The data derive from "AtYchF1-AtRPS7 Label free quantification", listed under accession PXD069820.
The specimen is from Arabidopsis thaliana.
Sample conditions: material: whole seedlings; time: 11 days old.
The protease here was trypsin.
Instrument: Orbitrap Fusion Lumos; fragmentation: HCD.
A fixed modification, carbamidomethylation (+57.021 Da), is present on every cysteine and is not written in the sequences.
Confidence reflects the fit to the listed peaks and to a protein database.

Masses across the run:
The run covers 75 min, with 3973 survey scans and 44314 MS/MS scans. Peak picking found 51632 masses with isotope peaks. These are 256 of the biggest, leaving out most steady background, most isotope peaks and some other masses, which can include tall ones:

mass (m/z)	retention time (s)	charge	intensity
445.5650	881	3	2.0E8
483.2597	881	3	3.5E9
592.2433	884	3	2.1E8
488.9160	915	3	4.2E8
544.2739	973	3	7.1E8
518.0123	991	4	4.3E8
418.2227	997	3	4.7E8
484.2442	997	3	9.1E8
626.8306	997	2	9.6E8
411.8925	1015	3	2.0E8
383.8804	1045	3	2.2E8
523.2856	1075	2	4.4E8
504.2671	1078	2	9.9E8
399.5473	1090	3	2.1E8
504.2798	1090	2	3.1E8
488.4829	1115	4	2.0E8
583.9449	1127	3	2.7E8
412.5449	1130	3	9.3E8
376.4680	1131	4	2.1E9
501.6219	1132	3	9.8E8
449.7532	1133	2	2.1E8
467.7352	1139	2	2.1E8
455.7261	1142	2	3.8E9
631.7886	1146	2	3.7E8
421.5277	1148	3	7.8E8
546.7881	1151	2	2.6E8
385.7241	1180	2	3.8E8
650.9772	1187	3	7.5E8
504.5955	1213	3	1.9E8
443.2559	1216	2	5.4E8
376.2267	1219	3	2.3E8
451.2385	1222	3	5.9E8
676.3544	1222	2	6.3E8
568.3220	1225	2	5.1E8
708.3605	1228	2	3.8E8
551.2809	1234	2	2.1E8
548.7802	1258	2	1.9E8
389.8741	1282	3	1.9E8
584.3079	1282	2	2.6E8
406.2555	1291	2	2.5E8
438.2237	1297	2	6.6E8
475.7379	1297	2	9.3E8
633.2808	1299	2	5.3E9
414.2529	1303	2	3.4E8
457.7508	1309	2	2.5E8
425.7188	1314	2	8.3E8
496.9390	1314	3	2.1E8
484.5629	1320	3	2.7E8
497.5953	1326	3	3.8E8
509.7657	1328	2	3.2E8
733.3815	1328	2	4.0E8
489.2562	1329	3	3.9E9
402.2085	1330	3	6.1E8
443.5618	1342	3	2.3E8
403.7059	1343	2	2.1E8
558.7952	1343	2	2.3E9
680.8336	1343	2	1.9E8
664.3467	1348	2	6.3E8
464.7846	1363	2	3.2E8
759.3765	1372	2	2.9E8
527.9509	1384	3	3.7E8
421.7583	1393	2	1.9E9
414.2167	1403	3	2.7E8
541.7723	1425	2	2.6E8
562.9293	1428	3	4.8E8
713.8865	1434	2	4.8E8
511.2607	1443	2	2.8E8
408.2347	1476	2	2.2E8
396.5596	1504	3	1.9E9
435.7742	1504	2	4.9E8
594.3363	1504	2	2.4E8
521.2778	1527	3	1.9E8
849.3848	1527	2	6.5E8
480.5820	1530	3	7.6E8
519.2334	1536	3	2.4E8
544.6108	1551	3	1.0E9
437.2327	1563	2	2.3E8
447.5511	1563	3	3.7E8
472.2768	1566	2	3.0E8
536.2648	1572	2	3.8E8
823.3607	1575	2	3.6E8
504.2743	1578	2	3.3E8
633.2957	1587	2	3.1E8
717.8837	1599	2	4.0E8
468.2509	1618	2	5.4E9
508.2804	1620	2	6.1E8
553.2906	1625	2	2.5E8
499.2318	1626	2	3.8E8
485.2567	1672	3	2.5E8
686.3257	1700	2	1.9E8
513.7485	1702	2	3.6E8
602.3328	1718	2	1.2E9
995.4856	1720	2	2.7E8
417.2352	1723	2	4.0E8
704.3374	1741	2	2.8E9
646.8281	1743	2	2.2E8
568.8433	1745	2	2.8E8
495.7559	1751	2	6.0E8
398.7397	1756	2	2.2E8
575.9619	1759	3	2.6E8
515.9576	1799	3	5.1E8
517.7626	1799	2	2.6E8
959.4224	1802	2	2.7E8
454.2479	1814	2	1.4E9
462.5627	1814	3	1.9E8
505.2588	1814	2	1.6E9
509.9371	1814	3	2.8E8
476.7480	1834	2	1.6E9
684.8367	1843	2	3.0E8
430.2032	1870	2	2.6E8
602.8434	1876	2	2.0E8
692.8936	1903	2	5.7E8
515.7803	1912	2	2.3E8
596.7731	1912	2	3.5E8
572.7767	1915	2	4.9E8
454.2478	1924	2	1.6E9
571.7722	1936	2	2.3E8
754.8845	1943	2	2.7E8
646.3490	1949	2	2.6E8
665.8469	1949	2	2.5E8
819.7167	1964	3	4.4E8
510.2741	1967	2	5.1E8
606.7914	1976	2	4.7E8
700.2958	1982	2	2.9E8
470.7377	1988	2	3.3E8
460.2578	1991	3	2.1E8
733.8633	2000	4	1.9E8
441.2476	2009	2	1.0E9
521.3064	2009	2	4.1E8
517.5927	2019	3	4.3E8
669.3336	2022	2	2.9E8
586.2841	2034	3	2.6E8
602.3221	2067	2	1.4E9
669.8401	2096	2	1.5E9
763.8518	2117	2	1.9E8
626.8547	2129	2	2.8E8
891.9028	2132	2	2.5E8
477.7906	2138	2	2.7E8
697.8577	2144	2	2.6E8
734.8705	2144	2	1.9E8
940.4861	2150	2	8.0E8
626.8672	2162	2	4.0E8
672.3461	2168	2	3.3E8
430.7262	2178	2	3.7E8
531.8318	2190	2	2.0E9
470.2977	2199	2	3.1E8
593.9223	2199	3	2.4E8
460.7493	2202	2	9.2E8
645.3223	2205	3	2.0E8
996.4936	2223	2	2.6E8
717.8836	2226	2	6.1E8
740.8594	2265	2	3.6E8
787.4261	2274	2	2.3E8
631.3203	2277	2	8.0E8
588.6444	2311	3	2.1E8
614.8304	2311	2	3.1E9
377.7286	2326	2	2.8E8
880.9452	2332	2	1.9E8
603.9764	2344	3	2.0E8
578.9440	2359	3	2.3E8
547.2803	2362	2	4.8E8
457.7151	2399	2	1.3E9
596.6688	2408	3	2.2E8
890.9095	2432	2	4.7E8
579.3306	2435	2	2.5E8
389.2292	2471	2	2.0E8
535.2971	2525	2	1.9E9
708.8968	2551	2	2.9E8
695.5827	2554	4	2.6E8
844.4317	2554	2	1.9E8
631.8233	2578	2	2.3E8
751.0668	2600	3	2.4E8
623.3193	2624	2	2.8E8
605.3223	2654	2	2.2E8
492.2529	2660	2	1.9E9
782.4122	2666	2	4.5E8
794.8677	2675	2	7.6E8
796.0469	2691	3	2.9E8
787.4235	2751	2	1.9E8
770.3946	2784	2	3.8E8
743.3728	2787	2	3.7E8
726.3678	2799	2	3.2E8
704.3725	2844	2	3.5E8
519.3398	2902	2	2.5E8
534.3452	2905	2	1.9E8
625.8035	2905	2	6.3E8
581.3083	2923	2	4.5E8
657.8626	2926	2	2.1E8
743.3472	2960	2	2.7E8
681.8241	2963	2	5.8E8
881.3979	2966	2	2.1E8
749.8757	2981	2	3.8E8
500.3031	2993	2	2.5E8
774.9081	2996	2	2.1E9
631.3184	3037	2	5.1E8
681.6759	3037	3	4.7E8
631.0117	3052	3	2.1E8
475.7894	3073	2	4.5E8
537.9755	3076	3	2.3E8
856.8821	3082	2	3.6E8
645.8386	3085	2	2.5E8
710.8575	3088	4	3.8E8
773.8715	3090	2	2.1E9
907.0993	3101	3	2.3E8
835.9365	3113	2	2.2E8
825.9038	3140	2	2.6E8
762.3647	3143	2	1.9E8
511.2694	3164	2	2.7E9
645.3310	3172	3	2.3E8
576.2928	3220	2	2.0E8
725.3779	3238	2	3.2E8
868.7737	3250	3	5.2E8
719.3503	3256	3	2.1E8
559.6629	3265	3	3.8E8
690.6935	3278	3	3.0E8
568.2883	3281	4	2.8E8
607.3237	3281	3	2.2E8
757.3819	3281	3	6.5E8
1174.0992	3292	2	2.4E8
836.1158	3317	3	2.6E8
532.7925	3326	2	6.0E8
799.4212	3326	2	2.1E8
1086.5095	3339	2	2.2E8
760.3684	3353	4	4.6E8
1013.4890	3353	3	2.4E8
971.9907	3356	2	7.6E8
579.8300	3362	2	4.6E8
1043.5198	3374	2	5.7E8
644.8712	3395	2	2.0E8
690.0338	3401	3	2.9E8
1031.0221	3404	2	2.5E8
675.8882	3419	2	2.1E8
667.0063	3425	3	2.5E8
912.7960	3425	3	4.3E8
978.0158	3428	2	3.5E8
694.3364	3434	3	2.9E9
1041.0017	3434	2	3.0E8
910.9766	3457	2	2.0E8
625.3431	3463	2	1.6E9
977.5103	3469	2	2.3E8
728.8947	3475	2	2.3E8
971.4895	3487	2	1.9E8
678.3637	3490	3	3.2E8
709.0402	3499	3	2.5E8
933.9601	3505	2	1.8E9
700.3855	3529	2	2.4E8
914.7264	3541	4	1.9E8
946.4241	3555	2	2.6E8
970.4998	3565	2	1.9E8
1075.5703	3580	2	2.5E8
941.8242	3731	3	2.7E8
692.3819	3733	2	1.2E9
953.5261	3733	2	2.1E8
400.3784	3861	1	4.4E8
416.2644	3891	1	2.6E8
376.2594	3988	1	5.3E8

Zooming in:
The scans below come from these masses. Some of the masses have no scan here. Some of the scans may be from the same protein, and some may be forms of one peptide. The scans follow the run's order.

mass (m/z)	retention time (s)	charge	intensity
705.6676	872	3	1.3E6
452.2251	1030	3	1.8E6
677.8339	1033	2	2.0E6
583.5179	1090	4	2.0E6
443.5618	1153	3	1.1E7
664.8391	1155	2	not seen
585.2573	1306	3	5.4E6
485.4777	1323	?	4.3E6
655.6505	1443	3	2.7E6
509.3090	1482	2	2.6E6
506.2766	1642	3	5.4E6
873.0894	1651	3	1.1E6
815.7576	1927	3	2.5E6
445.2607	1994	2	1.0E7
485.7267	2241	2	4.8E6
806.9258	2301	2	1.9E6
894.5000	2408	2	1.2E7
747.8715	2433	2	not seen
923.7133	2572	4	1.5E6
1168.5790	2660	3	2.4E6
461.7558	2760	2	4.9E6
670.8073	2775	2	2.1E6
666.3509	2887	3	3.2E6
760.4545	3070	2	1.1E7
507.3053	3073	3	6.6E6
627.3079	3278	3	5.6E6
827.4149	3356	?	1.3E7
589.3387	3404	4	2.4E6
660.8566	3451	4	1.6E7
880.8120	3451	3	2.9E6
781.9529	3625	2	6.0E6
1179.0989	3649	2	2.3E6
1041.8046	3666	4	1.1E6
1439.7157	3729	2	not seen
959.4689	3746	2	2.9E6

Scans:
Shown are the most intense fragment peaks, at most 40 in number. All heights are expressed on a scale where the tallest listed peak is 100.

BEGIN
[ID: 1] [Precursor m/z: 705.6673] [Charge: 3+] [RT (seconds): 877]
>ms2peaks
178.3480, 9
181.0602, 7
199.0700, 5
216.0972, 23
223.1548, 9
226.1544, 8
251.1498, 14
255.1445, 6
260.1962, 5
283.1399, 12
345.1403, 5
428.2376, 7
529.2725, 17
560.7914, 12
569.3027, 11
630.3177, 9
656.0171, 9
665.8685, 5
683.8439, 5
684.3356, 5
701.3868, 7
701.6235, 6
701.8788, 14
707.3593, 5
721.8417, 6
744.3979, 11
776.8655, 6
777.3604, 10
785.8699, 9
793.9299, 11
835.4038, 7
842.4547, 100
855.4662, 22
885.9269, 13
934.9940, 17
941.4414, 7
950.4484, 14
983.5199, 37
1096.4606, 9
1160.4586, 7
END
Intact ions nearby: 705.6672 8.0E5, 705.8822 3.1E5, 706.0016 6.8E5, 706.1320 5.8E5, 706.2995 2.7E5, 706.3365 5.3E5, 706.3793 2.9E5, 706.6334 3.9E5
Labelled peaks: 260.20 = y2, 983.52 = y8, 721.84 = y12++, 785.87 = y13++, 835.40 = y14++, 885.93 = y15++, 950.45 = y16++, 216.10 = b2, 345.14 = b3, 776.87 = y13-H2O++, 777.36 = y13-NH3++, 941.44 = y16-H2O++, 199.07 = b2-NH3
Rank 1: SQETVQDENTEDKHDVLK - probable

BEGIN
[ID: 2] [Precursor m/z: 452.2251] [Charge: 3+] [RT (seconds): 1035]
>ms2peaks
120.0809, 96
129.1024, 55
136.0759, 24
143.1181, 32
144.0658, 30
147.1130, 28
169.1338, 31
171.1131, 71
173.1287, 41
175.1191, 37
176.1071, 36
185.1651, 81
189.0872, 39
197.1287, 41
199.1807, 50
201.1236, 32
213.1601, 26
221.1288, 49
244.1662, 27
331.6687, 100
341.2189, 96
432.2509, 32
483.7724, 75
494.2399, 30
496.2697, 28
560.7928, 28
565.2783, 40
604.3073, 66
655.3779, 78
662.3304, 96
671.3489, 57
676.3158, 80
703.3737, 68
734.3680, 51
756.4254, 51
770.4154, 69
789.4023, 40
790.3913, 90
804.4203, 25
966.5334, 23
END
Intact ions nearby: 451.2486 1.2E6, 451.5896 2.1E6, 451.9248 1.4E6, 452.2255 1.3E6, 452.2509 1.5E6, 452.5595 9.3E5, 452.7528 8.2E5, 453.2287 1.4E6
Labelled peaks: 175.12 = y1, 496.27 = y8-H2O++, 560.79 = y9-H2O++, 189.09 = a2
Rank 1: DTEEQEHVLVR - possible
Apparently also in the isolation window: IGAPAMTSR [z=2] - 171.11 = b2, 494.24 = y4, 565.28 = y5, 662.33 = y6, 790.39 = y8

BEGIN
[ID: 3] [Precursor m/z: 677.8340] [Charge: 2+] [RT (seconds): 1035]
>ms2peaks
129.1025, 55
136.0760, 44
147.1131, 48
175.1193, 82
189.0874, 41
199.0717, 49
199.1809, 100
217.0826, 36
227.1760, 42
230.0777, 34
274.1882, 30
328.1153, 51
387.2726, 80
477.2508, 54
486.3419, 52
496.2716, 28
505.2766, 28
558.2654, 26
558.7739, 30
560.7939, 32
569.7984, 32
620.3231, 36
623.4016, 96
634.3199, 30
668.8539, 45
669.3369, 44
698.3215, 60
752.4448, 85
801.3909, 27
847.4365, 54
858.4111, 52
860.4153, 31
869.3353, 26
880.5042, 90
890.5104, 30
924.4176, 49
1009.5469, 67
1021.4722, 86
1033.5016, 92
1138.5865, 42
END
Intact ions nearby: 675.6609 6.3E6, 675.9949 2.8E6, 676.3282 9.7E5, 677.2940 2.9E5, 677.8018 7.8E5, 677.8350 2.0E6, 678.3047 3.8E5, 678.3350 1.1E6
Labelled peaks: 175.12 = y1, 274.19 = y2, 387.27 = y3, 486.34 = y4, 623.40 = y5, 752.44 = y6, 880.50 = y7, 1009.55 = y8, 505.28 = y8++, 1138.59 = y9, 569.80 = y9++, 620.32 = y10++, 217.08 = b2, 869.34 = b7, 496.27 = y8-H2O++, 560.79 = y9-H2O++, 199.07 = b2-H2O, 328.12 = b3-H2O, 189.09 = a2
Rank 1: DTEEQEHVLVR - confident

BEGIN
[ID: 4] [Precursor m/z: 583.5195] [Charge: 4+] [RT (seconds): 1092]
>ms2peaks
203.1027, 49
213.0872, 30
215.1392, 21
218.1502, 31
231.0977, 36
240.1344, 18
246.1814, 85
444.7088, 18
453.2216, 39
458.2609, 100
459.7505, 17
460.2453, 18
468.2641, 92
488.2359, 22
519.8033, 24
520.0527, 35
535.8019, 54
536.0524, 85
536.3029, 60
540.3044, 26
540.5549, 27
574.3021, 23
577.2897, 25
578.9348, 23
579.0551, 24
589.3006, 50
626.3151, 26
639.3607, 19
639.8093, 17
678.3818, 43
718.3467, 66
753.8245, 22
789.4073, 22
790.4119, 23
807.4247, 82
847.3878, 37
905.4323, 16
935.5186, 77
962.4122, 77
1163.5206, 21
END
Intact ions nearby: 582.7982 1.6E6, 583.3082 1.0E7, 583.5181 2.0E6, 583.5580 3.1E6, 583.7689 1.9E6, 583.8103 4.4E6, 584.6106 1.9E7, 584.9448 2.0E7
Labelled peaks: 460.25 = y7++, 639.81 = y10++, 231.10 = a2
Rank 1: EEVDHISNETEEHEHVLER - possible
Apparently also in the isolation window: TEKEFEALAK [z=2] - 218.15 = y2, 488.24 = b4, 678.38 = y6, 807.42 = y7, 935.52 = y8

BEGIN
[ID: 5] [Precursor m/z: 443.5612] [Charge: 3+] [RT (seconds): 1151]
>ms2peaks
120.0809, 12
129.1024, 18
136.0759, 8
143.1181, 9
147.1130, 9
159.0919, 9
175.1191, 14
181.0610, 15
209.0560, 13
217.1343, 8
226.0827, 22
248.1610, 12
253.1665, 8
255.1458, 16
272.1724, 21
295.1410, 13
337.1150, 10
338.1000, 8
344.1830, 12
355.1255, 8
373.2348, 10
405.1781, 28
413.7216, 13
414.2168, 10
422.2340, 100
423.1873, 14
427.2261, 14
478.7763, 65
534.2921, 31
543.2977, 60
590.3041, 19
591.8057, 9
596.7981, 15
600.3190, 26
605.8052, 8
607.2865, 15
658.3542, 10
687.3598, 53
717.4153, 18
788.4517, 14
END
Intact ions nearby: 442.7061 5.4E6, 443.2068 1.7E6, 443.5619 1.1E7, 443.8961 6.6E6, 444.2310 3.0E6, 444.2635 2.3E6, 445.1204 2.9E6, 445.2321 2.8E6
Labelled peaks: 175.12 = y1, 272.17 = y2, 590.30 = y5, 687.36 = y6, 344.18 = y6++, 422.23 = y7++, 478.78 = y8++, 543.30 = y9++, 600.32 = y10++, 255.15 = y2-NH3, 413.72 = y7-NH3++, 534.29 = y9-H2O++, 591.81 = y10-NH3++, 226.08 = b2-H2O, 355.13 = b3-H2O, 120.08 = imm F
Rank 1: ENEIRPFGNPR - confident

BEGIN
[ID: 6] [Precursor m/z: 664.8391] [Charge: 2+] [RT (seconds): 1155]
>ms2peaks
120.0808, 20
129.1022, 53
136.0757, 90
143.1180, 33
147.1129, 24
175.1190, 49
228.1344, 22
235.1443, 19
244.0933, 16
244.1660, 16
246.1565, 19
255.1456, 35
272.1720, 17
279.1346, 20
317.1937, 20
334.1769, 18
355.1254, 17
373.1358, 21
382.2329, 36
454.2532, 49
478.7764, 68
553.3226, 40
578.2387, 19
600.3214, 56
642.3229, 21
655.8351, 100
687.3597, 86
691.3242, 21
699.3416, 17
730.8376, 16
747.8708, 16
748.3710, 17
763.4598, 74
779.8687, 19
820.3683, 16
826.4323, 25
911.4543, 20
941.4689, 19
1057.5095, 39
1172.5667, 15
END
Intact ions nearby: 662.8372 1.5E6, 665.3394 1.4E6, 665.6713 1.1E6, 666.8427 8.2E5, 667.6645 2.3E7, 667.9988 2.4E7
The same neutral mass as scan 5, in a different charge state and at about the same time. Recurring here: scan 5's y1, y2, y6, y8++ and y10++.
Labelled peaks: 175.12 = y1, 272.17 = y2, 687.36 = y6, 478.78 = y8++, 600.32 = y10++, 244.09 = b2, 373.14 = b3, 642.32 = b5, 1057.51 = b9, 255.15 = y2-NH3, 826.43 = y7-NH3, 355.13 = b3-H2O, 655.84 = prec-H2O++, 120.08 = imm F
Rank 1: ENEIRPFGNPR - confident

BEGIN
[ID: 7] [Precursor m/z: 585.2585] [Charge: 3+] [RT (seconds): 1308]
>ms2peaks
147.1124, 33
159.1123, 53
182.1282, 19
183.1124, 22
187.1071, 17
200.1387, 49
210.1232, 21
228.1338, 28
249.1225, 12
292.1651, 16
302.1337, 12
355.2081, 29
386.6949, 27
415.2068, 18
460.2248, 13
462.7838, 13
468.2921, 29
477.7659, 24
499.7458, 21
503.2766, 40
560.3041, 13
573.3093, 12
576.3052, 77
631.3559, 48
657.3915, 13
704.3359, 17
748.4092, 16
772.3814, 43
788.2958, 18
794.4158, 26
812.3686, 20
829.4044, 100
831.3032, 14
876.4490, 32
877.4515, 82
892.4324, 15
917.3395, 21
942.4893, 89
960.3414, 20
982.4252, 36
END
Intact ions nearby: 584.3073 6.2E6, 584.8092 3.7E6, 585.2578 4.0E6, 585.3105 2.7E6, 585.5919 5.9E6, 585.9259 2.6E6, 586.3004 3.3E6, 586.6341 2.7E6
Labelled peaks: 560.30 = y6, 631.36 = y7, 794.42 = y8, 831.30 = b6, 960.34 = b7
Rank 1: EYMM(+15.99)LM(+15.99)EYAAGGSLR - possible; else EYM(+15.99)M(+15.99)LMEYAAGGSLR - unlikely; else EYM(+15.99)MLM(+15.99)EYAAGGSLR - unlikely
These differ only in where the modification sits.

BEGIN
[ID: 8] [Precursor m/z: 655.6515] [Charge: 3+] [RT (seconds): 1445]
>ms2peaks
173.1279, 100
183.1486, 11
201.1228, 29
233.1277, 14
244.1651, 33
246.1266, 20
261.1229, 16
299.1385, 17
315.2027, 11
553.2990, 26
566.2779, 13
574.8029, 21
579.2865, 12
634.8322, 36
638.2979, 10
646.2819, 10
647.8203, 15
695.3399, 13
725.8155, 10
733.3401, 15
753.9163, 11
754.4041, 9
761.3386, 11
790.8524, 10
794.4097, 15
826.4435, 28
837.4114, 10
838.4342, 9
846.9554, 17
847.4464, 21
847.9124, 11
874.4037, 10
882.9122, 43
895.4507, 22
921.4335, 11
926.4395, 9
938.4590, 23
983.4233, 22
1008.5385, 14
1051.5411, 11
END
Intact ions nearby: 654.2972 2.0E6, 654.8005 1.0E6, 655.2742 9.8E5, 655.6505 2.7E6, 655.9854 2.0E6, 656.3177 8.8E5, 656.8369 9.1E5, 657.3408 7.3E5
Labelled peaks: 244.17 = y2, 315.20 = y3, 695.34 = y6, 794.41 = y7, 733.34 = y12++, 790.85 = y13++, 882.91 = y15++, 201.12 = b2, 874.40 = y15-NH3++, 173.13 = a2
Rank 1: TVALDHEEEFVNHEAPK - confident

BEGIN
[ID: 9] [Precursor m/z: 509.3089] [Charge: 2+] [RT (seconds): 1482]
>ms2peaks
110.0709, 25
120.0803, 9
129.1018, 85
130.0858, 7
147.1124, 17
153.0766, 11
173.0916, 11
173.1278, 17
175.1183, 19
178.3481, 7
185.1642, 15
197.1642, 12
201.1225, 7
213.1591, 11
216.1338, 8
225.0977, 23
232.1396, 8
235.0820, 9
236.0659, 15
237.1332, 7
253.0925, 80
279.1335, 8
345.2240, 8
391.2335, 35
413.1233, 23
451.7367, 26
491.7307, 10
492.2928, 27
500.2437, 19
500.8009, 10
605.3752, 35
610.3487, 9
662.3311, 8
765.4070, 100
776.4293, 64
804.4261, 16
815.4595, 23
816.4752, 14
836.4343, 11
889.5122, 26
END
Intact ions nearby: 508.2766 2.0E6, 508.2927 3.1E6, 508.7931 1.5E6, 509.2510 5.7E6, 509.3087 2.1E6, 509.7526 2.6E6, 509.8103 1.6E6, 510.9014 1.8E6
Labelled peaks: 147.11 = y1, 391.23 = y3, 776.43 = y7, 889.51 = y8, 129.10 = y1-H2O, 130.09 = y1-NH3, 610.35 = b6-NH3, 500.80 = prec-NH3++, 120.08 = imm F
Rank 1: KISANLPFK - confident
Apparently also in the isolation window: DHCIFLGR [z=2] - 175.12 = y1, 232.14 = y2, 253.09 = b2, 345.22 = y3, 413.12 = b3, 492.29 = y4, 605.38 = y5, 765.41 = y6

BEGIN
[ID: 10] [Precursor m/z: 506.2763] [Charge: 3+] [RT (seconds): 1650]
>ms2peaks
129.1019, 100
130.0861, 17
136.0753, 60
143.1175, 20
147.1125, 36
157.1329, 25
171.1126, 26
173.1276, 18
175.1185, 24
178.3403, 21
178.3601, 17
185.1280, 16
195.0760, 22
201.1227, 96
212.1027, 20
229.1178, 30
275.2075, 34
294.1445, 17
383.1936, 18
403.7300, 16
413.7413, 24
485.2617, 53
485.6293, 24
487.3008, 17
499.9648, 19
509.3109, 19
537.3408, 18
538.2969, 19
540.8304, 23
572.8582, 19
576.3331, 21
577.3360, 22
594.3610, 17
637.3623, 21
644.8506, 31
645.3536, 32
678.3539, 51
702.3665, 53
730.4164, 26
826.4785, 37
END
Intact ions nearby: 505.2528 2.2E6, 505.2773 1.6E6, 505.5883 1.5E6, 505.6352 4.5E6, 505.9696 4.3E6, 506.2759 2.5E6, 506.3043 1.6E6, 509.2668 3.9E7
Labelled peaks: 147.11 = y1, 644.85 = y11++, 702.37 = y12++, 229.12 = b2, 129.10 = y1-H2O, 130.09 = y1-NH3, 201.12 = a2, 645.35 = y11++ M+1
Rank 1: LDAIEKEELETVK - probable

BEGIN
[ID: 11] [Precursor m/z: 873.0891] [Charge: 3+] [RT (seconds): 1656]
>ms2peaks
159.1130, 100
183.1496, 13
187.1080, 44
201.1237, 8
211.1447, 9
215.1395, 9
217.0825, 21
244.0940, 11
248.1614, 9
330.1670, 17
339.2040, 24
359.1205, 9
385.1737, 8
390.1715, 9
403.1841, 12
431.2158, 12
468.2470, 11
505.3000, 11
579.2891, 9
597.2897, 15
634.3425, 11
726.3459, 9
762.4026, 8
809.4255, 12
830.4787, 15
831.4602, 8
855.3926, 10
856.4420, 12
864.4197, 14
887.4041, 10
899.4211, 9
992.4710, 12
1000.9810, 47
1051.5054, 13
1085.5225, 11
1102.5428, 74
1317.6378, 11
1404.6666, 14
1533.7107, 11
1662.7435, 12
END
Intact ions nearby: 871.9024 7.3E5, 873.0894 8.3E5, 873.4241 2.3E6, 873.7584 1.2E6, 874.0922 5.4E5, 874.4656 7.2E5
Labelled peaks: 248.16 = y2, 505.30 = y4, 634.34 = y5, 762.40 = y6, 1102.54 = y9, 1317.64 = y11, 1404.67 = y12, 1533.71 = y13, 1662.74 = y14, 1000.98 = y17++, 1051.51 = y18++, 187.11 = b2, 403.18 = b4, 1085.52 = y9-NH3, 887.40 = y15-NH3++, 992.47 = y17-NH3++, 385.17 = b4-H2O, 159.11 = a2, 183.15 = internal-PL-CO, 201.12 = internal-VT, 211.14 = internal-PL, 215.14 = internal-LT, 217.08 = internal-TD, 244.09 = internal-NE, 330.17 = internal-TDL, 339.20 = internal-PLQ, 431.22 = internal-TDLT, 468.25 = internal-PLQE, 597.29 = internal-PLQEE, 726.35 = internal-PNEQEK
Rank 1: SVTDLTPLQEESSQPNEQEKETK - confident

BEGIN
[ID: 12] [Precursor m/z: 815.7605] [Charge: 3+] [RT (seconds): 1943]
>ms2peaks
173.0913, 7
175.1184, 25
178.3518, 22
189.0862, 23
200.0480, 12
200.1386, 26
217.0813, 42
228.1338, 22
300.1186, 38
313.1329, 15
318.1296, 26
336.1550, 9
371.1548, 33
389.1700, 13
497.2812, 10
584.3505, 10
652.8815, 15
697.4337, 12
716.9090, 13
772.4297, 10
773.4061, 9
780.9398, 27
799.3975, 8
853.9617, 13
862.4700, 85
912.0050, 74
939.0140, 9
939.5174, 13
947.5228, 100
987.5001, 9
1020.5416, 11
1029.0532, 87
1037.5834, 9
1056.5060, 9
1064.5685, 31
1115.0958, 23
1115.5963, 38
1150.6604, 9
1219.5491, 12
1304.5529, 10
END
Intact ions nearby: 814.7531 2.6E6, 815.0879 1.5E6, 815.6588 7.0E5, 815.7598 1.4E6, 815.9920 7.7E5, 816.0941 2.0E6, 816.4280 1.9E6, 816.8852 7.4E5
Labelled peaks: 175.12 = y1, 697.43 = y6, 584.35 = y10++, 652.88 = y11++, 716.91 = y12++, 780.94 = y13++, 862.47 = y14++, 912.01 = y15++, 947.52 = y16++, 1029.05 = y17++, 1064.57 = y18++, 1115.10 = y19++, 217.08 = b2, 318.13 = b3, 389.17 = b4, 1037.58 = y9-NH3, 1150.66 = y10-NH3, 772.43 = y13-NH3++, 853.96 = y14-NH3++, 939.01 = y16-NH3++, 1020.54 = y17-NH3++, 300.12 = b3-H2O, 371.15 = b4-H2O, 189.09 = a2, 173.09 = internal-TA, 336.16 = internal-TAY, 939.52 = y16-NH3++ M+1, 1115.60 = y19++ M+1
Rank 1: SETAYAVYQQHLSNRPVNVLR - confident

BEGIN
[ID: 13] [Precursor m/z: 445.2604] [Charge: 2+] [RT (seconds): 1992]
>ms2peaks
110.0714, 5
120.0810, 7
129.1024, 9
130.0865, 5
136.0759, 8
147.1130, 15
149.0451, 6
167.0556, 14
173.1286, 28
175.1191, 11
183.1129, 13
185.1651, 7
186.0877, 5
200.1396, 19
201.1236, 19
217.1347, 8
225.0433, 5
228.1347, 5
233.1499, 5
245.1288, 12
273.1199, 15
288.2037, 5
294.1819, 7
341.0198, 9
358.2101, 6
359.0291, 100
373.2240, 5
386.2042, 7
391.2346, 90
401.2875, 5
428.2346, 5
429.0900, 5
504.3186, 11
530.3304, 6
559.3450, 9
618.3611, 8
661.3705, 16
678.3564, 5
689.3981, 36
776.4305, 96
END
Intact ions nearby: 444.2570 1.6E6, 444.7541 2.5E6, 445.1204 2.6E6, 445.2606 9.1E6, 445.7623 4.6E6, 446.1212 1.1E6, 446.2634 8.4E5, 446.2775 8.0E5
Against scan 9, the neutral mass is about 128.10 Da lighter. Shared peaks include that scan's y1, y3 and y7.
Labelled peaks: 147.11 = y1, 294.18 = y2, 391.23 = y3, 504.32 = y4, 618.36 = y5, 689.40 = y6, 776.43 = y7, 201.12 = b2, 386.20 = b4, 129.10 = y1-H2O, 130.09 = y1-NH3, 373.22 = y3-H2O, 183.11 = b2-H2O, 173.13 = a2, 358.21 = a4, 186.09 = internal-AN, 200.14 = internal-NL-CO, 217.13 = internal-PF-CO, 228.13 = internal-NL, 245.13 = internal-PF, 273.12 = internal-SAN, 120.08 = imm F
Rank 1: ISANLPFK - confident

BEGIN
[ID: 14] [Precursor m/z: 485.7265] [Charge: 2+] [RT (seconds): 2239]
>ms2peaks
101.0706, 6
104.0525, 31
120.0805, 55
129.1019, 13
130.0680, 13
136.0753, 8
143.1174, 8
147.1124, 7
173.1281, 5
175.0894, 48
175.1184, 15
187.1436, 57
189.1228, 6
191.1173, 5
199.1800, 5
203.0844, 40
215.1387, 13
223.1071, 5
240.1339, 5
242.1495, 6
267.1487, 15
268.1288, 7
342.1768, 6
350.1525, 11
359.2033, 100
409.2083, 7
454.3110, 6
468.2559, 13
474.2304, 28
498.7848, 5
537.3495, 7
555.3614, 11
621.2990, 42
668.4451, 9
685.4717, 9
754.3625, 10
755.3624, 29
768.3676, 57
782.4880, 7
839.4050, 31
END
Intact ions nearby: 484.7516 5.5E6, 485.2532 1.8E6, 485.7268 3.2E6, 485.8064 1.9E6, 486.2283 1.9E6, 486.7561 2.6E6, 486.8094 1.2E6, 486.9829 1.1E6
Labelled peaks: 175.12 = y1, 359.20 = y3, 474.23 = y4, 621.30 = y5, 768.37 = y6, 839.41 = y7, 203.08 = b2, 350.15 = b3, 342.18 = y3-NH3, 175.09 = a2, 104.05 = imm M, 120.08 = imm F
Rank 1: MAFFDPSR - confident
Apparently also in the isolation window: RVVVTLNGI [z=2] - 189.12 = y2, 454.31 = b4, 555.36 = b5, 668.45 = b6, 782.49 = b7

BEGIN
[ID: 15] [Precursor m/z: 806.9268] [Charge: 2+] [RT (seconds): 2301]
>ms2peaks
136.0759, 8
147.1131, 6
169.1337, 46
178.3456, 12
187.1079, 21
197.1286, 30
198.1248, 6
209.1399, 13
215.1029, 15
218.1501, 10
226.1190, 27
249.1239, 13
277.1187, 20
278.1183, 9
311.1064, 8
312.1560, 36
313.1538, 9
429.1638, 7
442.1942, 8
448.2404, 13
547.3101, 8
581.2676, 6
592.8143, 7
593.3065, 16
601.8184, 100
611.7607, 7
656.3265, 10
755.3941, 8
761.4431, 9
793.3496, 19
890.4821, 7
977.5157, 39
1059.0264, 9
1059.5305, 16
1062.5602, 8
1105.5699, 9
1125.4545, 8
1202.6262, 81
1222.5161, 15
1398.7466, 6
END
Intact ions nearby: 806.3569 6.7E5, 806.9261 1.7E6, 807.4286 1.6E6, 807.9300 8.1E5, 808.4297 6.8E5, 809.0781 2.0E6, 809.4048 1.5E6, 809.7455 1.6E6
Labelled peaks: 147.11 = y1, 218.15 = y2, 448.24 = y4, 547.31 = y5, 761.44 = y7, 890.48 = y8, 977.52 = y9, 1105.57 = y10, 1202.63 = y11, 601.82 = y11++, 1398.75 = y13, 215.10 = b2, 312.16 = b3, 592.81 = y11-H2O++, 593.31 = y11-NH3++, 187.11 = a2, 169.13 = internal-VP-CO, 197.13 = internal-VP, 198.12 = internal-PQ-CO, 226.12 = internal-PQ, 442.19 = internal-PQSE, 656.33 = internal-PQSETL
Rank 1: DVPVPQSETLVTEAK - confident

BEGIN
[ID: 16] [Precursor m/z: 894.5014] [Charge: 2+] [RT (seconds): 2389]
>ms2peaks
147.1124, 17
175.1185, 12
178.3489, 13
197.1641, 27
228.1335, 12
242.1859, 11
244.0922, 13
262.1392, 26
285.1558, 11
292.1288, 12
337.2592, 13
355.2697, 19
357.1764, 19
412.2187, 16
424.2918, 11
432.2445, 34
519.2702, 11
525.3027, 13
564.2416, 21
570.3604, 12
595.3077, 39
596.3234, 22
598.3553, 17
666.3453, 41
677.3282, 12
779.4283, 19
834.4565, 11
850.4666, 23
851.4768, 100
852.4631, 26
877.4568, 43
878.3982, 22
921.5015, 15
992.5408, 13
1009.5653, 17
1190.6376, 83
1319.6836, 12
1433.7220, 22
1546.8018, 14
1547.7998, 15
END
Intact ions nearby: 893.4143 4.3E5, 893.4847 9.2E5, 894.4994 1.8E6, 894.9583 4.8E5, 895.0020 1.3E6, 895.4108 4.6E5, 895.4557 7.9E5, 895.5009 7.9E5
Labelled peaks: no ion series assigned
Rank 1: unassigned

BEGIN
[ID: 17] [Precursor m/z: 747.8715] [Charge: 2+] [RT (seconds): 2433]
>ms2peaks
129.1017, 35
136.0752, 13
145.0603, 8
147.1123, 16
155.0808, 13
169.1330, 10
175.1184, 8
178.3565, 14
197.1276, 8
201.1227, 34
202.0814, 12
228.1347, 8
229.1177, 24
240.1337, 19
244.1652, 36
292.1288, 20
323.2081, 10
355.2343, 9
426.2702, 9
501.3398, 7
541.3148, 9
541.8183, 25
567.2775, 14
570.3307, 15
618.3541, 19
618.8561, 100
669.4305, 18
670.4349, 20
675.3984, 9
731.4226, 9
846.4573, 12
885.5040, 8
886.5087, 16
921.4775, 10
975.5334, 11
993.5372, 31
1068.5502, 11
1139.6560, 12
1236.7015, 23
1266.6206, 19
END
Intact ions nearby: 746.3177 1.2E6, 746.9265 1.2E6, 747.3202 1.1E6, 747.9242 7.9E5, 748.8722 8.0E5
Labelled peaks: 147.11 = y1, 731.42 = y6, 1266.62 = y11, 229.12 = b2, 129.10 = y1-H2O, 201.12 = a2, 355.23 = internal-LQL
Rank 1: IDSADDFTLQLEK - probable

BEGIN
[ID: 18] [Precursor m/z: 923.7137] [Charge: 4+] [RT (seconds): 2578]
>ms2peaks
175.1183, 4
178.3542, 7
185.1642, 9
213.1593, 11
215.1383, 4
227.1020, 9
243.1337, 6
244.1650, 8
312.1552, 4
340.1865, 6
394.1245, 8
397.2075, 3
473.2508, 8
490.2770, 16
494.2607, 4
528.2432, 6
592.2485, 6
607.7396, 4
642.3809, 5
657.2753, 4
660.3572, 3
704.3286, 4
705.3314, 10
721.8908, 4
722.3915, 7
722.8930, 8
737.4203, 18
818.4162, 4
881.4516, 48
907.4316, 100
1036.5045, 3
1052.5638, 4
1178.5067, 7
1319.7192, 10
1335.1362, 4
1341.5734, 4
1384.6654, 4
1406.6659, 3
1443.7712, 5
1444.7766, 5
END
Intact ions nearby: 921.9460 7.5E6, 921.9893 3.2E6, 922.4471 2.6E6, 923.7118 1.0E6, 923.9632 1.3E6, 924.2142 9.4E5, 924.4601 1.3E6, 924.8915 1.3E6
Labelled peaks: 642.38 = y6, 1335.14 = y24++, 1384.67 = y25++, 1036.50 = y28+++, 213.16 = b2, 185.16 = a2
Rank 1: IVIEEPEIVNNEETSVHESESLKENAEPVEAVK via the M+1 peak - possible

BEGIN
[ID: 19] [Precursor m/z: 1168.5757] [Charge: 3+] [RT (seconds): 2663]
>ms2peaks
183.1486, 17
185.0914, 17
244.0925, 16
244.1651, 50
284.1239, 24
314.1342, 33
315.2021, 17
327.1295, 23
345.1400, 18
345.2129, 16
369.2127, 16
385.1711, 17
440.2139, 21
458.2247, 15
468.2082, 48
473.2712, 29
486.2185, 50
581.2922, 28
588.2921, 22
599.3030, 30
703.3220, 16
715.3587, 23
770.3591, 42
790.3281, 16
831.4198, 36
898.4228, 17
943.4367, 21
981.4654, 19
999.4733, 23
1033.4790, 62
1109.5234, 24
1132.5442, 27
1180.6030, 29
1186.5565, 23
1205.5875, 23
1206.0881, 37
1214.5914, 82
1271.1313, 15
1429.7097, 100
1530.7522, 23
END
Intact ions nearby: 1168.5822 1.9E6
Labelled peaks: 244.17 = y2, 345.21 = y3, 473.27 = y4, 588.29 = y5, 703.32 = y6, 831.42 = y7, 1033.48 = y9, 1132.54 = y10, 1429.71 = y13, 715.36 = y13++, 1530.75 = y14, 1109.52 = y21++, 1214.59 = y23++, 1271.13 = y24++, 1205.59 = y23-H2O++, 1206.09 = y23-NH3++, 284.12 = b3-H2O, 385.17 = b4-H2O, 486.22 = b5-H2O, 599.30 = b6-H2O, 943.44 = b9-H2O, 185.09 = internal-PS, 244.09 = internal-DQ, 327.13 = internal-DQT-H2O, 345.14 = internal-DQT, 369.21 = internal-PIGT, 458.22 = internal-TIDQ
Rank 1: ATETTIDQTLPIGTSQADQTPSLVSDKDDQTPK via the M+2 peak - probable

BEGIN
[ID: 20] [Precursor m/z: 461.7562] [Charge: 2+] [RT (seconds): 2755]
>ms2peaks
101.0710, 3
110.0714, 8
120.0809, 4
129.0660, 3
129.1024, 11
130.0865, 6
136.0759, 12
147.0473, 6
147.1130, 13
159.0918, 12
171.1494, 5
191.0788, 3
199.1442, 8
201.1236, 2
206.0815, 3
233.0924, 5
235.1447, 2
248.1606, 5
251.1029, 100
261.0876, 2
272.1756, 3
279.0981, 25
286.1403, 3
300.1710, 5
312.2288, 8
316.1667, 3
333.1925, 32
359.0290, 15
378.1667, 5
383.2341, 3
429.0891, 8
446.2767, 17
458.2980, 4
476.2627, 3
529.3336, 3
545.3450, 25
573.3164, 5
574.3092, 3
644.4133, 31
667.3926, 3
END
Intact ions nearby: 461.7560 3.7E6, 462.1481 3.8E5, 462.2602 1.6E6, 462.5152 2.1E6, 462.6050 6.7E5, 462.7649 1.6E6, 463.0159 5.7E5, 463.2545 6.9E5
Labelled peaks: 147.11 = y1, 333.19 = y2, 446.28 = y3, 545.35 = y4, 644.41 = y5, 279.10 = b2, 378.17 = b3, 129.10 = y1-H2O, 130.09 = y1-NH3, 316.17 = y2-NH3, 261.09 = b2-H2O, 251.10 = a2, 171.15 = internal-VV-CO, 199.14 = internal-VV, 272.18 = internal-LW-CO, 300.17 = internal-LW, 312.23 = internal-VVL, 136.08 = imm Y, 159.09 = imm W
Rank 1: DYVVLWK - confident

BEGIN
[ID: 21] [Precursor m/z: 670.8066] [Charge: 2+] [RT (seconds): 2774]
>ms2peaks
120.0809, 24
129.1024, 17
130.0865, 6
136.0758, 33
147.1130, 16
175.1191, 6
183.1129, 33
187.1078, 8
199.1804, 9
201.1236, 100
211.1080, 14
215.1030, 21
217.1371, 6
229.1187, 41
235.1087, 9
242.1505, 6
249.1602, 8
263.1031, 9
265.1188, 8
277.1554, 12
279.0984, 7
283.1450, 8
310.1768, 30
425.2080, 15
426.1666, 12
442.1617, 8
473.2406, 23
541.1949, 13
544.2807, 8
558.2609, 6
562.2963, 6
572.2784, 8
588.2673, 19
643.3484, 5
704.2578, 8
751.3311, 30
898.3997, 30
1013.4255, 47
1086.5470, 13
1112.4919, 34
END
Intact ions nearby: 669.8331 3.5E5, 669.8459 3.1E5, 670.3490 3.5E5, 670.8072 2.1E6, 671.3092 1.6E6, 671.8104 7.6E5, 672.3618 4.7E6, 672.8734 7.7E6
Labelled peaks: 147.11 = y1, 310.18 = y2, 473.24 = y3, 588.27 = y4, 751.33 = y5, 898.40 = y6, 1013.43 = y7, 1112.49 = y8, 229.12 = b2, 129.10 = y1-H2O, 130.09 = y1-NH3, 211.11 = b2-H2O, 425.21 = b4-H2O, 572.28 = b5-H2O, 201.12 = a2, 187.11 = internal-VD-CO, 215.10 = internal-VD, 235.11 = internal-DF-CO, 263.10 = internal-DF, 279.10 = internal-YD, 426.17 = internal-DFY, 442.16 = internal-YDY, 541.19 = internal-DFYD, 120.08 = imm F, 136.08 = imm Y
Rank 1: EVVDFYDYYK - confident

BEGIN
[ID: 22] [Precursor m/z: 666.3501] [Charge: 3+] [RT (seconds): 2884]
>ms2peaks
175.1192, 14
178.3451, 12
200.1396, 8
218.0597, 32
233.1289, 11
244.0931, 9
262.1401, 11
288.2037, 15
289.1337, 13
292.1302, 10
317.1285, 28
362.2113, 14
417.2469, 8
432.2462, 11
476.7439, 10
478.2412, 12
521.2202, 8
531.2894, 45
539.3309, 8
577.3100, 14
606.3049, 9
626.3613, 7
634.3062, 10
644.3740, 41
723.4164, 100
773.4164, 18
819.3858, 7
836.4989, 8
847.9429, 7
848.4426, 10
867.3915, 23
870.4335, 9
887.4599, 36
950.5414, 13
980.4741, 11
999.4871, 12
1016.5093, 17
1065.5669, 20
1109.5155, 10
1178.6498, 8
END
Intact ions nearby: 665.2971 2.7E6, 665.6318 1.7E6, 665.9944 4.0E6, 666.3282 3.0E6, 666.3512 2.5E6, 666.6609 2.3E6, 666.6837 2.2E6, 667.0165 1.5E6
Labelled peaks: 539.33 = y5, 626.36 = y6, 723.42 = y7, 362.21 = y7++, 836.50 = y8, 950.54 = y9, 1065.57 = y10, 1178.65 = y11, 218.06 = b2, 317.13 = b3, 521.22 = b5, 634.31 = b6, 819.39 = b8, 289.13 = a3, 606.30 = a6, 417.25 = internal-VGFI, 478.24 = internal-PSHGV, 577.31 = internal-PSHGVV
Rank 1: CGVGFIANLDNIPSHGVVK - confident

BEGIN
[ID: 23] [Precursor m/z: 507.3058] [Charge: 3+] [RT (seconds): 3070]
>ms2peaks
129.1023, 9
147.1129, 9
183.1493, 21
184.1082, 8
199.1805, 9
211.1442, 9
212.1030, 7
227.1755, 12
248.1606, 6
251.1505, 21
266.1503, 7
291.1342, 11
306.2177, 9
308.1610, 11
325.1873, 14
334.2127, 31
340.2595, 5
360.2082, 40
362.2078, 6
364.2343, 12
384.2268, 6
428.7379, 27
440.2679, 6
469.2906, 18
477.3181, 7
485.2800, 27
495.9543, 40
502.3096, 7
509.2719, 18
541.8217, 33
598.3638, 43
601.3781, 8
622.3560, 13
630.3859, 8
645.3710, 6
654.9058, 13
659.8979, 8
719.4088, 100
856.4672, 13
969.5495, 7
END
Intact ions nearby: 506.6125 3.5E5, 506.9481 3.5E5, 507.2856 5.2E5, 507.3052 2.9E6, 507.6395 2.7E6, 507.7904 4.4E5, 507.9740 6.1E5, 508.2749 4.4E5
Labelled peaks: 147.11 = y1, 248.16 = y2, 509.27 = y5, 622.36 = y6, 719.41 = y7, 360.21 = y7++, 856.47 = y8, 428.74 = y8++, 969.55 = y9, 485.28 = y9++, 541.82 = y10++, 598.36 = y11++, 654.91 = y12++, 469.29 = y13+++, 212.10 = b2, 325.19 = b3, 129.10 = y1-H2O, 308.16 = b3-NH3, 184.11 = a2, 183.15 = internal-PI-CO, 199.18 = internal-IL-CO, 211.14 = internal-PI, 227.18 = internal-IL, 251.15 = internal-LH, 340.26 = internal-ILL, 364.23 = internal-LLH, 477.32 = internal-LLLH
Rank 1: NPILLLHPLGGFTK - confident

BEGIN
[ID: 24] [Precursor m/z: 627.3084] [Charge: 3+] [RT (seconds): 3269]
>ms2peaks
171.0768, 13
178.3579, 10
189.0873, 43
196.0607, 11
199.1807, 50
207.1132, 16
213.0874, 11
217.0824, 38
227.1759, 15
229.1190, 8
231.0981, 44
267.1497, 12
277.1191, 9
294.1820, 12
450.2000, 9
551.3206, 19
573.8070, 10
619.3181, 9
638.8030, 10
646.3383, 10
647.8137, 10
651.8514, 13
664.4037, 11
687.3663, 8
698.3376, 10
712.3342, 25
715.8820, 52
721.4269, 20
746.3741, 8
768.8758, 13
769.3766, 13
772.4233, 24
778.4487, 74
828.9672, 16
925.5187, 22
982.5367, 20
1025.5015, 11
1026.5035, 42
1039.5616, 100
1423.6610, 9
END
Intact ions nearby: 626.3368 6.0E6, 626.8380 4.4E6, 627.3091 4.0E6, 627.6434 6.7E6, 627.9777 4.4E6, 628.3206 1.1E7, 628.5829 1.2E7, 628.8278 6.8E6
Labelled peaks: 231.10 = y2, 646.34 = b5, 647.81 = b10++, 1423.66 = b11, 712.33 = b11++, 768.88 = b12++, 213.09 = y2-H2O, 638.80 = b10-H2O++, 267.15 = a2, 769.38 = b12++ M+1
Rank 1: FFTHLKEDEFELIDP - probable

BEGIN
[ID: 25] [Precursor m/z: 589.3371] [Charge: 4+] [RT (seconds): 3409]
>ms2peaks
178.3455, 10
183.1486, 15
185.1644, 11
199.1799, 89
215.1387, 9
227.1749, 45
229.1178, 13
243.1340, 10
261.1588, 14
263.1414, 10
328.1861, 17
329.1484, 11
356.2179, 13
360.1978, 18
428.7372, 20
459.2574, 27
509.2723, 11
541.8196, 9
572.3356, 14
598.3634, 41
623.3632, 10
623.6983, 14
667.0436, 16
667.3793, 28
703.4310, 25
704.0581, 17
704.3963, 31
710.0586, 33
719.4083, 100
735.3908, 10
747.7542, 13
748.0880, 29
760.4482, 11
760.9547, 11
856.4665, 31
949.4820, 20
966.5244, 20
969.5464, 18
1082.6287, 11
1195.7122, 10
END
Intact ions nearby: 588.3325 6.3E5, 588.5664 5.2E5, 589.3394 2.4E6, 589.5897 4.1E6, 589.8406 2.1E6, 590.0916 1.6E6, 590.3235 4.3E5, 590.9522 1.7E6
Compared with scan 23, this peptide measures about 834.42 Da heavier. Recurring here: that scan's y5, y7, y8, y8++, y9, y10++ and y11++.
Labelled peaks: 509.27 = y5, 719.41 = y7, 856.47 = y8, 428.74 = y8++, 969.55 = y9, 1082.63 = y10, 541.82 = y10++, 1195.71 = y11, 598.36 = y11++, 703.43 = y13++, 760.45 = y14++, 623.36 = y17+++, 667.04 = y18+++, 710.06 = y19+++, 747.75 = y20+++, 227.17 = b2, 356.22 = b3, 949.48 = b8, 199.18 = a2, 215.14 = internal-LE-CO, 243.13 = internal-LE, 623.70 = y17+++ M+1, 667.38 = y18+++ M+1, 748.09 = y20+++ M+1, 760.95 = y14++ M+1
Rank 1: LLEMGYKNPILLLHPLGGFTK - confident

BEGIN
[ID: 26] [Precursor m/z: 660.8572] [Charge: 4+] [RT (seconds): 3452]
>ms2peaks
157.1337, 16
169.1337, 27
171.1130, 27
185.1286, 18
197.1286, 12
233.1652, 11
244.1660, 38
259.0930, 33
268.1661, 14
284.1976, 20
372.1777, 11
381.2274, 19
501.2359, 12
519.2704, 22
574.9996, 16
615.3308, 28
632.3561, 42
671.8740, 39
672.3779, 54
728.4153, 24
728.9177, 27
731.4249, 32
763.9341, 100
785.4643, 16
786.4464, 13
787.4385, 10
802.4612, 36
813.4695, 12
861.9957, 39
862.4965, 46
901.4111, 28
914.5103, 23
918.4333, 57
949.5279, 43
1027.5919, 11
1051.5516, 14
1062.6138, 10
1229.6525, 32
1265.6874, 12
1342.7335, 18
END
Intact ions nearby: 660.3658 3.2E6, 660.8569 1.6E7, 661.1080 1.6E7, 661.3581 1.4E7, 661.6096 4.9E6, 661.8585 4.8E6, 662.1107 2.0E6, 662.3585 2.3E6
Labelled peaks: 244.17 = y2, 381.23 = y3, 672.38 = y5, 785.46 = y6, 914.51 = y7, 1027.59 = y8, 1229.65 = y10, 615.33 = y10++, 1342.73 = y11, 671.87 = y11++, 728.42 = y12++, 763.93 = y13++, 813.47 = y14++, 862.00 = y15++, 575.00 = y15+++, 171.11 = b2, 284.20 = b3, 918.43 = b9, 901.41 = b9-NH3, 157.13 = internal-AL-CO, 169.13 = internal-PV-CO, 185.13 = internal-AL, 197.13 = internal-PV, 268.17 = internal-PVA, 728.92 = y12++ M+1, 862.50 = y15++ M+1
Rank 1: VALFNSDGNPVAILSDIEIYKHPK - confident

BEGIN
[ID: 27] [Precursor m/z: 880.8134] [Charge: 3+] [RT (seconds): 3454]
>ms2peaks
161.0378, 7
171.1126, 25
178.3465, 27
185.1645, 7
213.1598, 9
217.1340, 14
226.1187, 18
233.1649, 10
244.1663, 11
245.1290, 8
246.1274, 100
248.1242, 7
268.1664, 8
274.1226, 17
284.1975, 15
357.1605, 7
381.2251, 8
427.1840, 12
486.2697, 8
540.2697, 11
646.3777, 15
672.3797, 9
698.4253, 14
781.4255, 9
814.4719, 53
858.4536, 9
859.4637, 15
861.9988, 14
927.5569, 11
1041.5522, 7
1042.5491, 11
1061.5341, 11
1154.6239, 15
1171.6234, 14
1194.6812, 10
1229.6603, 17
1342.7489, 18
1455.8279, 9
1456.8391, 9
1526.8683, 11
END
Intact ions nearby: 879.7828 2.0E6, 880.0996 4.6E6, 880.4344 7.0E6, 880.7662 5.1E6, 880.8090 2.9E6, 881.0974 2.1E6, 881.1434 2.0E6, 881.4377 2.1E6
Same neutral mass as scan 26, at another charge and at about the same time. The peaks in common include that scan's b2, b3, y2, y3, y5, y10, y11 and y15++.
Labelled peaks: 244.17 = y2, 381.23 = y3, 672.38 = y5, 1229.66 = y10, 1342.75 = y11, 1455.83 = y12, 1526.87 = y13, 862.00 = y15++, 171.11 = b2, 284.20 = b3, 268.17 = internal-PVA, 1456.84 = y12 M+1
Rank 1: VALFNSDGNPVAILSDIEIYKHPK - probable

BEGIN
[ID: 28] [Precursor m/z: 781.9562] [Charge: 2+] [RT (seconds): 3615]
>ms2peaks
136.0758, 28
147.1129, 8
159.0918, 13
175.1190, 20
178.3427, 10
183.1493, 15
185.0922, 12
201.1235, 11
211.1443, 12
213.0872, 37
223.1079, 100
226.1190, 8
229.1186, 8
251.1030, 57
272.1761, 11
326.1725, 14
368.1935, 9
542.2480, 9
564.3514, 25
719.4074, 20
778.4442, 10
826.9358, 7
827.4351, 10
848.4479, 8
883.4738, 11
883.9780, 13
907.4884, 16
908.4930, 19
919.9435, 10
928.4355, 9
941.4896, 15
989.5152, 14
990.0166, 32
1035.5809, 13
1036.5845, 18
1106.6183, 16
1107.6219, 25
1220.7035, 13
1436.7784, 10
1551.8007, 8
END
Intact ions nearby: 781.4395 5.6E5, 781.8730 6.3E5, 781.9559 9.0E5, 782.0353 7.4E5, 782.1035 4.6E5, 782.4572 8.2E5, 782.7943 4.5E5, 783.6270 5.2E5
Labelled peaks: no ion series assigned
Rank 1: unassigned

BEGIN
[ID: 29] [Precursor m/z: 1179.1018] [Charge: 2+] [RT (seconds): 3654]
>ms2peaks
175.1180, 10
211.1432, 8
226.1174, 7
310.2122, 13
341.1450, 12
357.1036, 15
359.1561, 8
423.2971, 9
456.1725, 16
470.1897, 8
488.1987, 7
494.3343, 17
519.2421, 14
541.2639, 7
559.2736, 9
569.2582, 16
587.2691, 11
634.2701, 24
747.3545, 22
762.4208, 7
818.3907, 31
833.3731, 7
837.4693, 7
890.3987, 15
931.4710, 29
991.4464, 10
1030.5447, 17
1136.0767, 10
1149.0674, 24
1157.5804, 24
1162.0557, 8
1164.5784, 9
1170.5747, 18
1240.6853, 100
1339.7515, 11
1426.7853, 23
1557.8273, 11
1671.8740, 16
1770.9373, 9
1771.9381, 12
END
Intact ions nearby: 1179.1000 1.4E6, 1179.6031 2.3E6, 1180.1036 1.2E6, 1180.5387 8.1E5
Labelled peaks: 519.24 = y4, 634.27 = y5, 747.35 = y6, 818.39 = y7, 931.47 = y8, 1030.54 = y9, 1240.69 = y11, 1339.75 = y12, 1426.79 = y13, 1557.83 = y14, 1671.87 = y15, 1770.94 = y16, 488.20 = b5, 587.27 = b6, 470.19 = b5-H2O, 569.26 = b6-H2O, 559.27 = a6, 211.14 = internal-PI, 310.21 = internal-VPI, 359.16 = internal-DGSV, 423.30 = internal-PIVL, 494.33 = internal-PIVLA, 1771.94 = y16 M+1
Rank 1: LDDGSVVNMSVPIVLAIDDEQK - confident

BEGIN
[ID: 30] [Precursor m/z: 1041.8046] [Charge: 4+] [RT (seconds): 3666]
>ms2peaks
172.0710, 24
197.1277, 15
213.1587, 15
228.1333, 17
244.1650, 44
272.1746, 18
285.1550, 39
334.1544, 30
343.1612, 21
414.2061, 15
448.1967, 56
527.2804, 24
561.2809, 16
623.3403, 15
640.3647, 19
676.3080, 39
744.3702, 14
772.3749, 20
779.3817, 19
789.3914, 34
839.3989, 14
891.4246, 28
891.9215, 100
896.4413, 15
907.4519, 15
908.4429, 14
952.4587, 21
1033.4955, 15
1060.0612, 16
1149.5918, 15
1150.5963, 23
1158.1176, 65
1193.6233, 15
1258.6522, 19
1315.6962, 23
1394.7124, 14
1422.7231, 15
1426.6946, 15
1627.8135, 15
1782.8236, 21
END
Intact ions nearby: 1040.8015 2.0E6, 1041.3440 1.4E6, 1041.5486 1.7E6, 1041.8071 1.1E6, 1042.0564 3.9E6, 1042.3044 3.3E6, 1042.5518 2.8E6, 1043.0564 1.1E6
Labelled peaks: 244.17 = y2, 1060.06 = y18++, 1158.12 = y20++, 1258.65 = y22++, 172.07 = b2, 285.16 = b3, 527.28 = b5, 640.36 = b6, 1422.72 = b14, 623.34 = b6-NH3
Rank 1: GNILELGPENASQVILSNPVLNEGALEELMKDQYLKPK - possible

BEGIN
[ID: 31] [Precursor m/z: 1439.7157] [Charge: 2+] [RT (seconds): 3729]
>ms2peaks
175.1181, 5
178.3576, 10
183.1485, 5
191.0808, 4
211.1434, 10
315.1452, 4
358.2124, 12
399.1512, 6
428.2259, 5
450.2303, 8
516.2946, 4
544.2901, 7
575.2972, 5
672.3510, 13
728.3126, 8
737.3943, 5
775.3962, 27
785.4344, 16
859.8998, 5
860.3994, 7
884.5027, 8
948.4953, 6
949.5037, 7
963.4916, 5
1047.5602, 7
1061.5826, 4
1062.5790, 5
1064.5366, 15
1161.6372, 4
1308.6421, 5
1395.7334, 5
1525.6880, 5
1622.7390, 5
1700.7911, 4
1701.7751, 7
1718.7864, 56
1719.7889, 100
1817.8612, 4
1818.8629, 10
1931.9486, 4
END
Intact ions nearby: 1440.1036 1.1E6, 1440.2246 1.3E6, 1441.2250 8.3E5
Labelled peaks: 175.12 = y1, 737.39 = y7, 963.49 = y9, 1064.54 = y10, 1718.79 = y16, 859.90 = y16++, 1817.86 = y17, 948.50 = b7, 1061.58 = b8, 1700.79 = y16-H2O, 1701.78 = y16-NH3, 358.21 = internal-PLF, 428.23 = internal-WQL, 544.29 = internal-PLFW, 575.30 = internal-LFWQ, 672.35 = internal-PLFWQ, 785.43 = internal-PLFWQL, 860.40 = y16++ M+1, 949.50 = b7 M+1, 1062.58 = b8 M+1, 1719.79 = y16 M+1
Rank 1: YLPLFWQLVPPSEEDTPEASAAYVR - probable

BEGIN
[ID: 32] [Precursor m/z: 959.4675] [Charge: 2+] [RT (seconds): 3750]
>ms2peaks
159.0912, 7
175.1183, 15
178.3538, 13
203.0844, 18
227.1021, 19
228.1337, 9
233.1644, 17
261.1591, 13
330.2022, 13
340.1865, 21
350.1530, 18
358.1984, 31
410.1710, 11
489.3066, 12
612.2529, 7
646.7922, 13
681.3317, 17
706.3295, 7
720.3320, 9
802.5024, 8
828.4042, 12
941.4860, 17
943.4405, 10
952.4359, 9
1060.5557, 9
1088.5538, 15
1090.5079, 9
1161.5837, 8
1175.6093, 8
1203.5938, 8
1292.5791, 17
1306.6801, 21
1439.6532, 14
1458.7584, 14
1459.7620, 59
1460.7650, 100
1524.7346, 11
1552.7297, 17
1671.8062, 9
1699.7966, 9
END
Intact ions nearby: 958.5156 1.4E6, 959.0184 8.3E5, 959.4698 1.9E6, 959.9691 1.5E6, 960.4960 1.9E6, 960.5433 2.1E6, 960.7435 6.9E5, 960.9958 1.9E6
Relative to scan 14, this peptide measures about 947.48 Da heavier. The peaks in common include scan 14's b2 and b3. Moved by the same mass: that scan's y3 to 1306.68 (y11 here).
Labelled peaks: 1306.68 = y11, 203.08 = b2, 350.15 = b3, 612.25 = b5, 952.44 = b8, 1292.58 = b11, 646.79 = b11++, 1439.65 = b12, 720.33 = b12++, 1552.73 = b13, 1699.80 = b14, 1524.73 = a13, 1671.81 = a14, 410.17 = internal-FFD, 681.33 = internal-PSRPQD
Rank 1: MAFFDPSRPQDFLFIS - confident

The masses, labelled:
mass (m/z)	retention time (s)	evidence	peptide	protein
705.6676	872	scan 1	SQETVQDENTEDKHDVLK	Similarity to heat shock protein (Q9FND5)
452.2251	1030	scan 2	DTEEQEHVLVR (uncertain)	Similarity to heat shock protein (Q9FND5), if the peptide is right
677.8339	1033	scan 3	DTEEQEHVLVR	Similarity to heat shock protein (Q9FND5)
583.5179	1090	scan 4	EEVDHISNETEEHEHVLER (uncertain)	Similarity to heat shock protein (Q9FND5), if the peptide is right
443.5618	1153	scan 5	ENEIRPFGNPR	GLU1
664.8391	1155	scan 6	ENEIRPFGNPR	GLU1
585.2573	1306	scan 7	EYMM(+15.99)LM(+15.99)EYAAGGSLR (site uncertain)	Protein kinase domain-containing protein (A0A178VV14)
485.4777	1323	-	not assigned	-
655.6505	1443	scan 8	TVALDHEEEFVNHEAPK	Similarity to heat shock protein (Q9FND5)
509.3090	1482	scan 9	KISANLPFK	FTRA2
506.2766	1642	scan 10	LDAIEKEELETVK	Similarity to heat shock protein (Q9FND5)
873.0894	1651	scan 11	SVTDLTPLQEESSQPNEQEKETK	Similarity to heat shock protein (Q9FND5)
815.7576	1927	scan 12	SETAYAVYQQHLSNRPVNVLR	GLU1
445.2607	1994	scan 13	ISANLPFK	FTRA2
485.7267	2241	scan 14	MAFFDPSR	APS1 (or a close relative)
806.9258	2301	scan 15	DVPVPQSETLVTEAK	Similarity to heat shock protein (Q9FND5)
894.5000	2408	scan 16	not assigned	-
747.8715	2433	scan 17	IDSADDFTLQLEK	Protein kinase domain-containing protein (A0A178VV14)
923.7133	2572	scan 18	IVIEEPEIVNNEETSVHESESLKENAEPVEAVK via the M+1 peak (uncertain)	Similarity to heat shock protein (Q9FND5), if the peptide is right
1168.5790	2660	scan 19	ATETTIDQTLPIGTSQADQTPSLVSDKDDQTPK via the M+2 peak	Similarity to heat shock protein (Q9FND5)
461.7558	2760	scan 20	DYVVLWK	FTRA2
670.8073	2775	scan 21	EVVDFYDYYK	GLU1
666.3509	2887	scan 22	CGVGFIANLDNIPSHGVVK	GLU1
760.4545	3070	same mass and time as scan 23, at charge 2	NPILLLHPLGGFTK	APS1 (or a close relative)
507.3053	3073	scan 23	NPILLLHPLGGFTK	APS1 (or a close relative)
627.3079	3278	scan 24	FFTHLKEDEFELIDP	FTRA2
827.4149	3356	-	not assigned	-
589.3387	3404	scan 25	LLEMGYKNPILLLHPLGGFTK	APS1 (or a close relative)
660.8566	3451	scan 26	VALFNSDGNPVAILSDIEIYKHPK	APS1
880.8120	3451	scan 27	VALFNSDGNPVAILSDIEIYKHPK	APS1
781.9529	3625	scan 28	not assigned	-
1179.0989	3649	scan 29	LDDGSVVNMSVPIVLAIDDEQK	APS1
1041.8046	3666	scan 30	GNILELGPENASQVILSNPVLNEGALEELMKDQYLKPK (uncertain)	GLU1, if the peptide is right
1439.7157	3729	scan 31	YLPLFWQLVPPSEEDTPEASAAYVR	GLU1
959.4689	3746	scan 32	MAFFDPSRPQDFLFIS	APS1

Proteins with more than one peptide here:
- Scans 1, 3, 8, 10, 11, 15 and 19: 7 peptides of Similarity to heat shock protein (Q9FND5). These scans cover residues 378-403, 740-757, 978-1000, 1213-1225, 2018-2034 and 2052-2084 of its 2910 residues. Scans 2, 4 and 18 may belong here too.
- Scans 5, 6, 12, 21, 22 and 31: 5 peptides of Ferredoxin-dependent glutamate synthase 1, chloroplastic/mitochondrial (GLU1, Q9ZNZ7). These scans cover residues 106-124, 366-376, 421-430, 924-944 and 1587-1611 of its 1622 residues. Scan 30 may belong here too.
- Scans 7 and 17: 2 peptides of Protein kinase domain-containing protein (AXX17_At2g39210, A0A178VV14). These scans cover residues 82-96 and 652-664 of its 676 residues.
- Scans 9, 13, 20 and 24: 4 peptides of Ferredoxin-thioredoxin reductase subunit A2, chloroplastic (FTRA2, Q8LBP6). These scans cover residues 138-144, 147-155 and 170-184 of its 184 residues.
- Scans 14, 23, 25, 26, 27, 29 and 32: 6 peptides of ATP sulfurylase 1, chloroplastic (APS1, Q9LIK9). These scans cover residues 122-143, 152-175, 267-287 and 400-415 of its 463 residues. 3 of the peptides could also come from a close relative.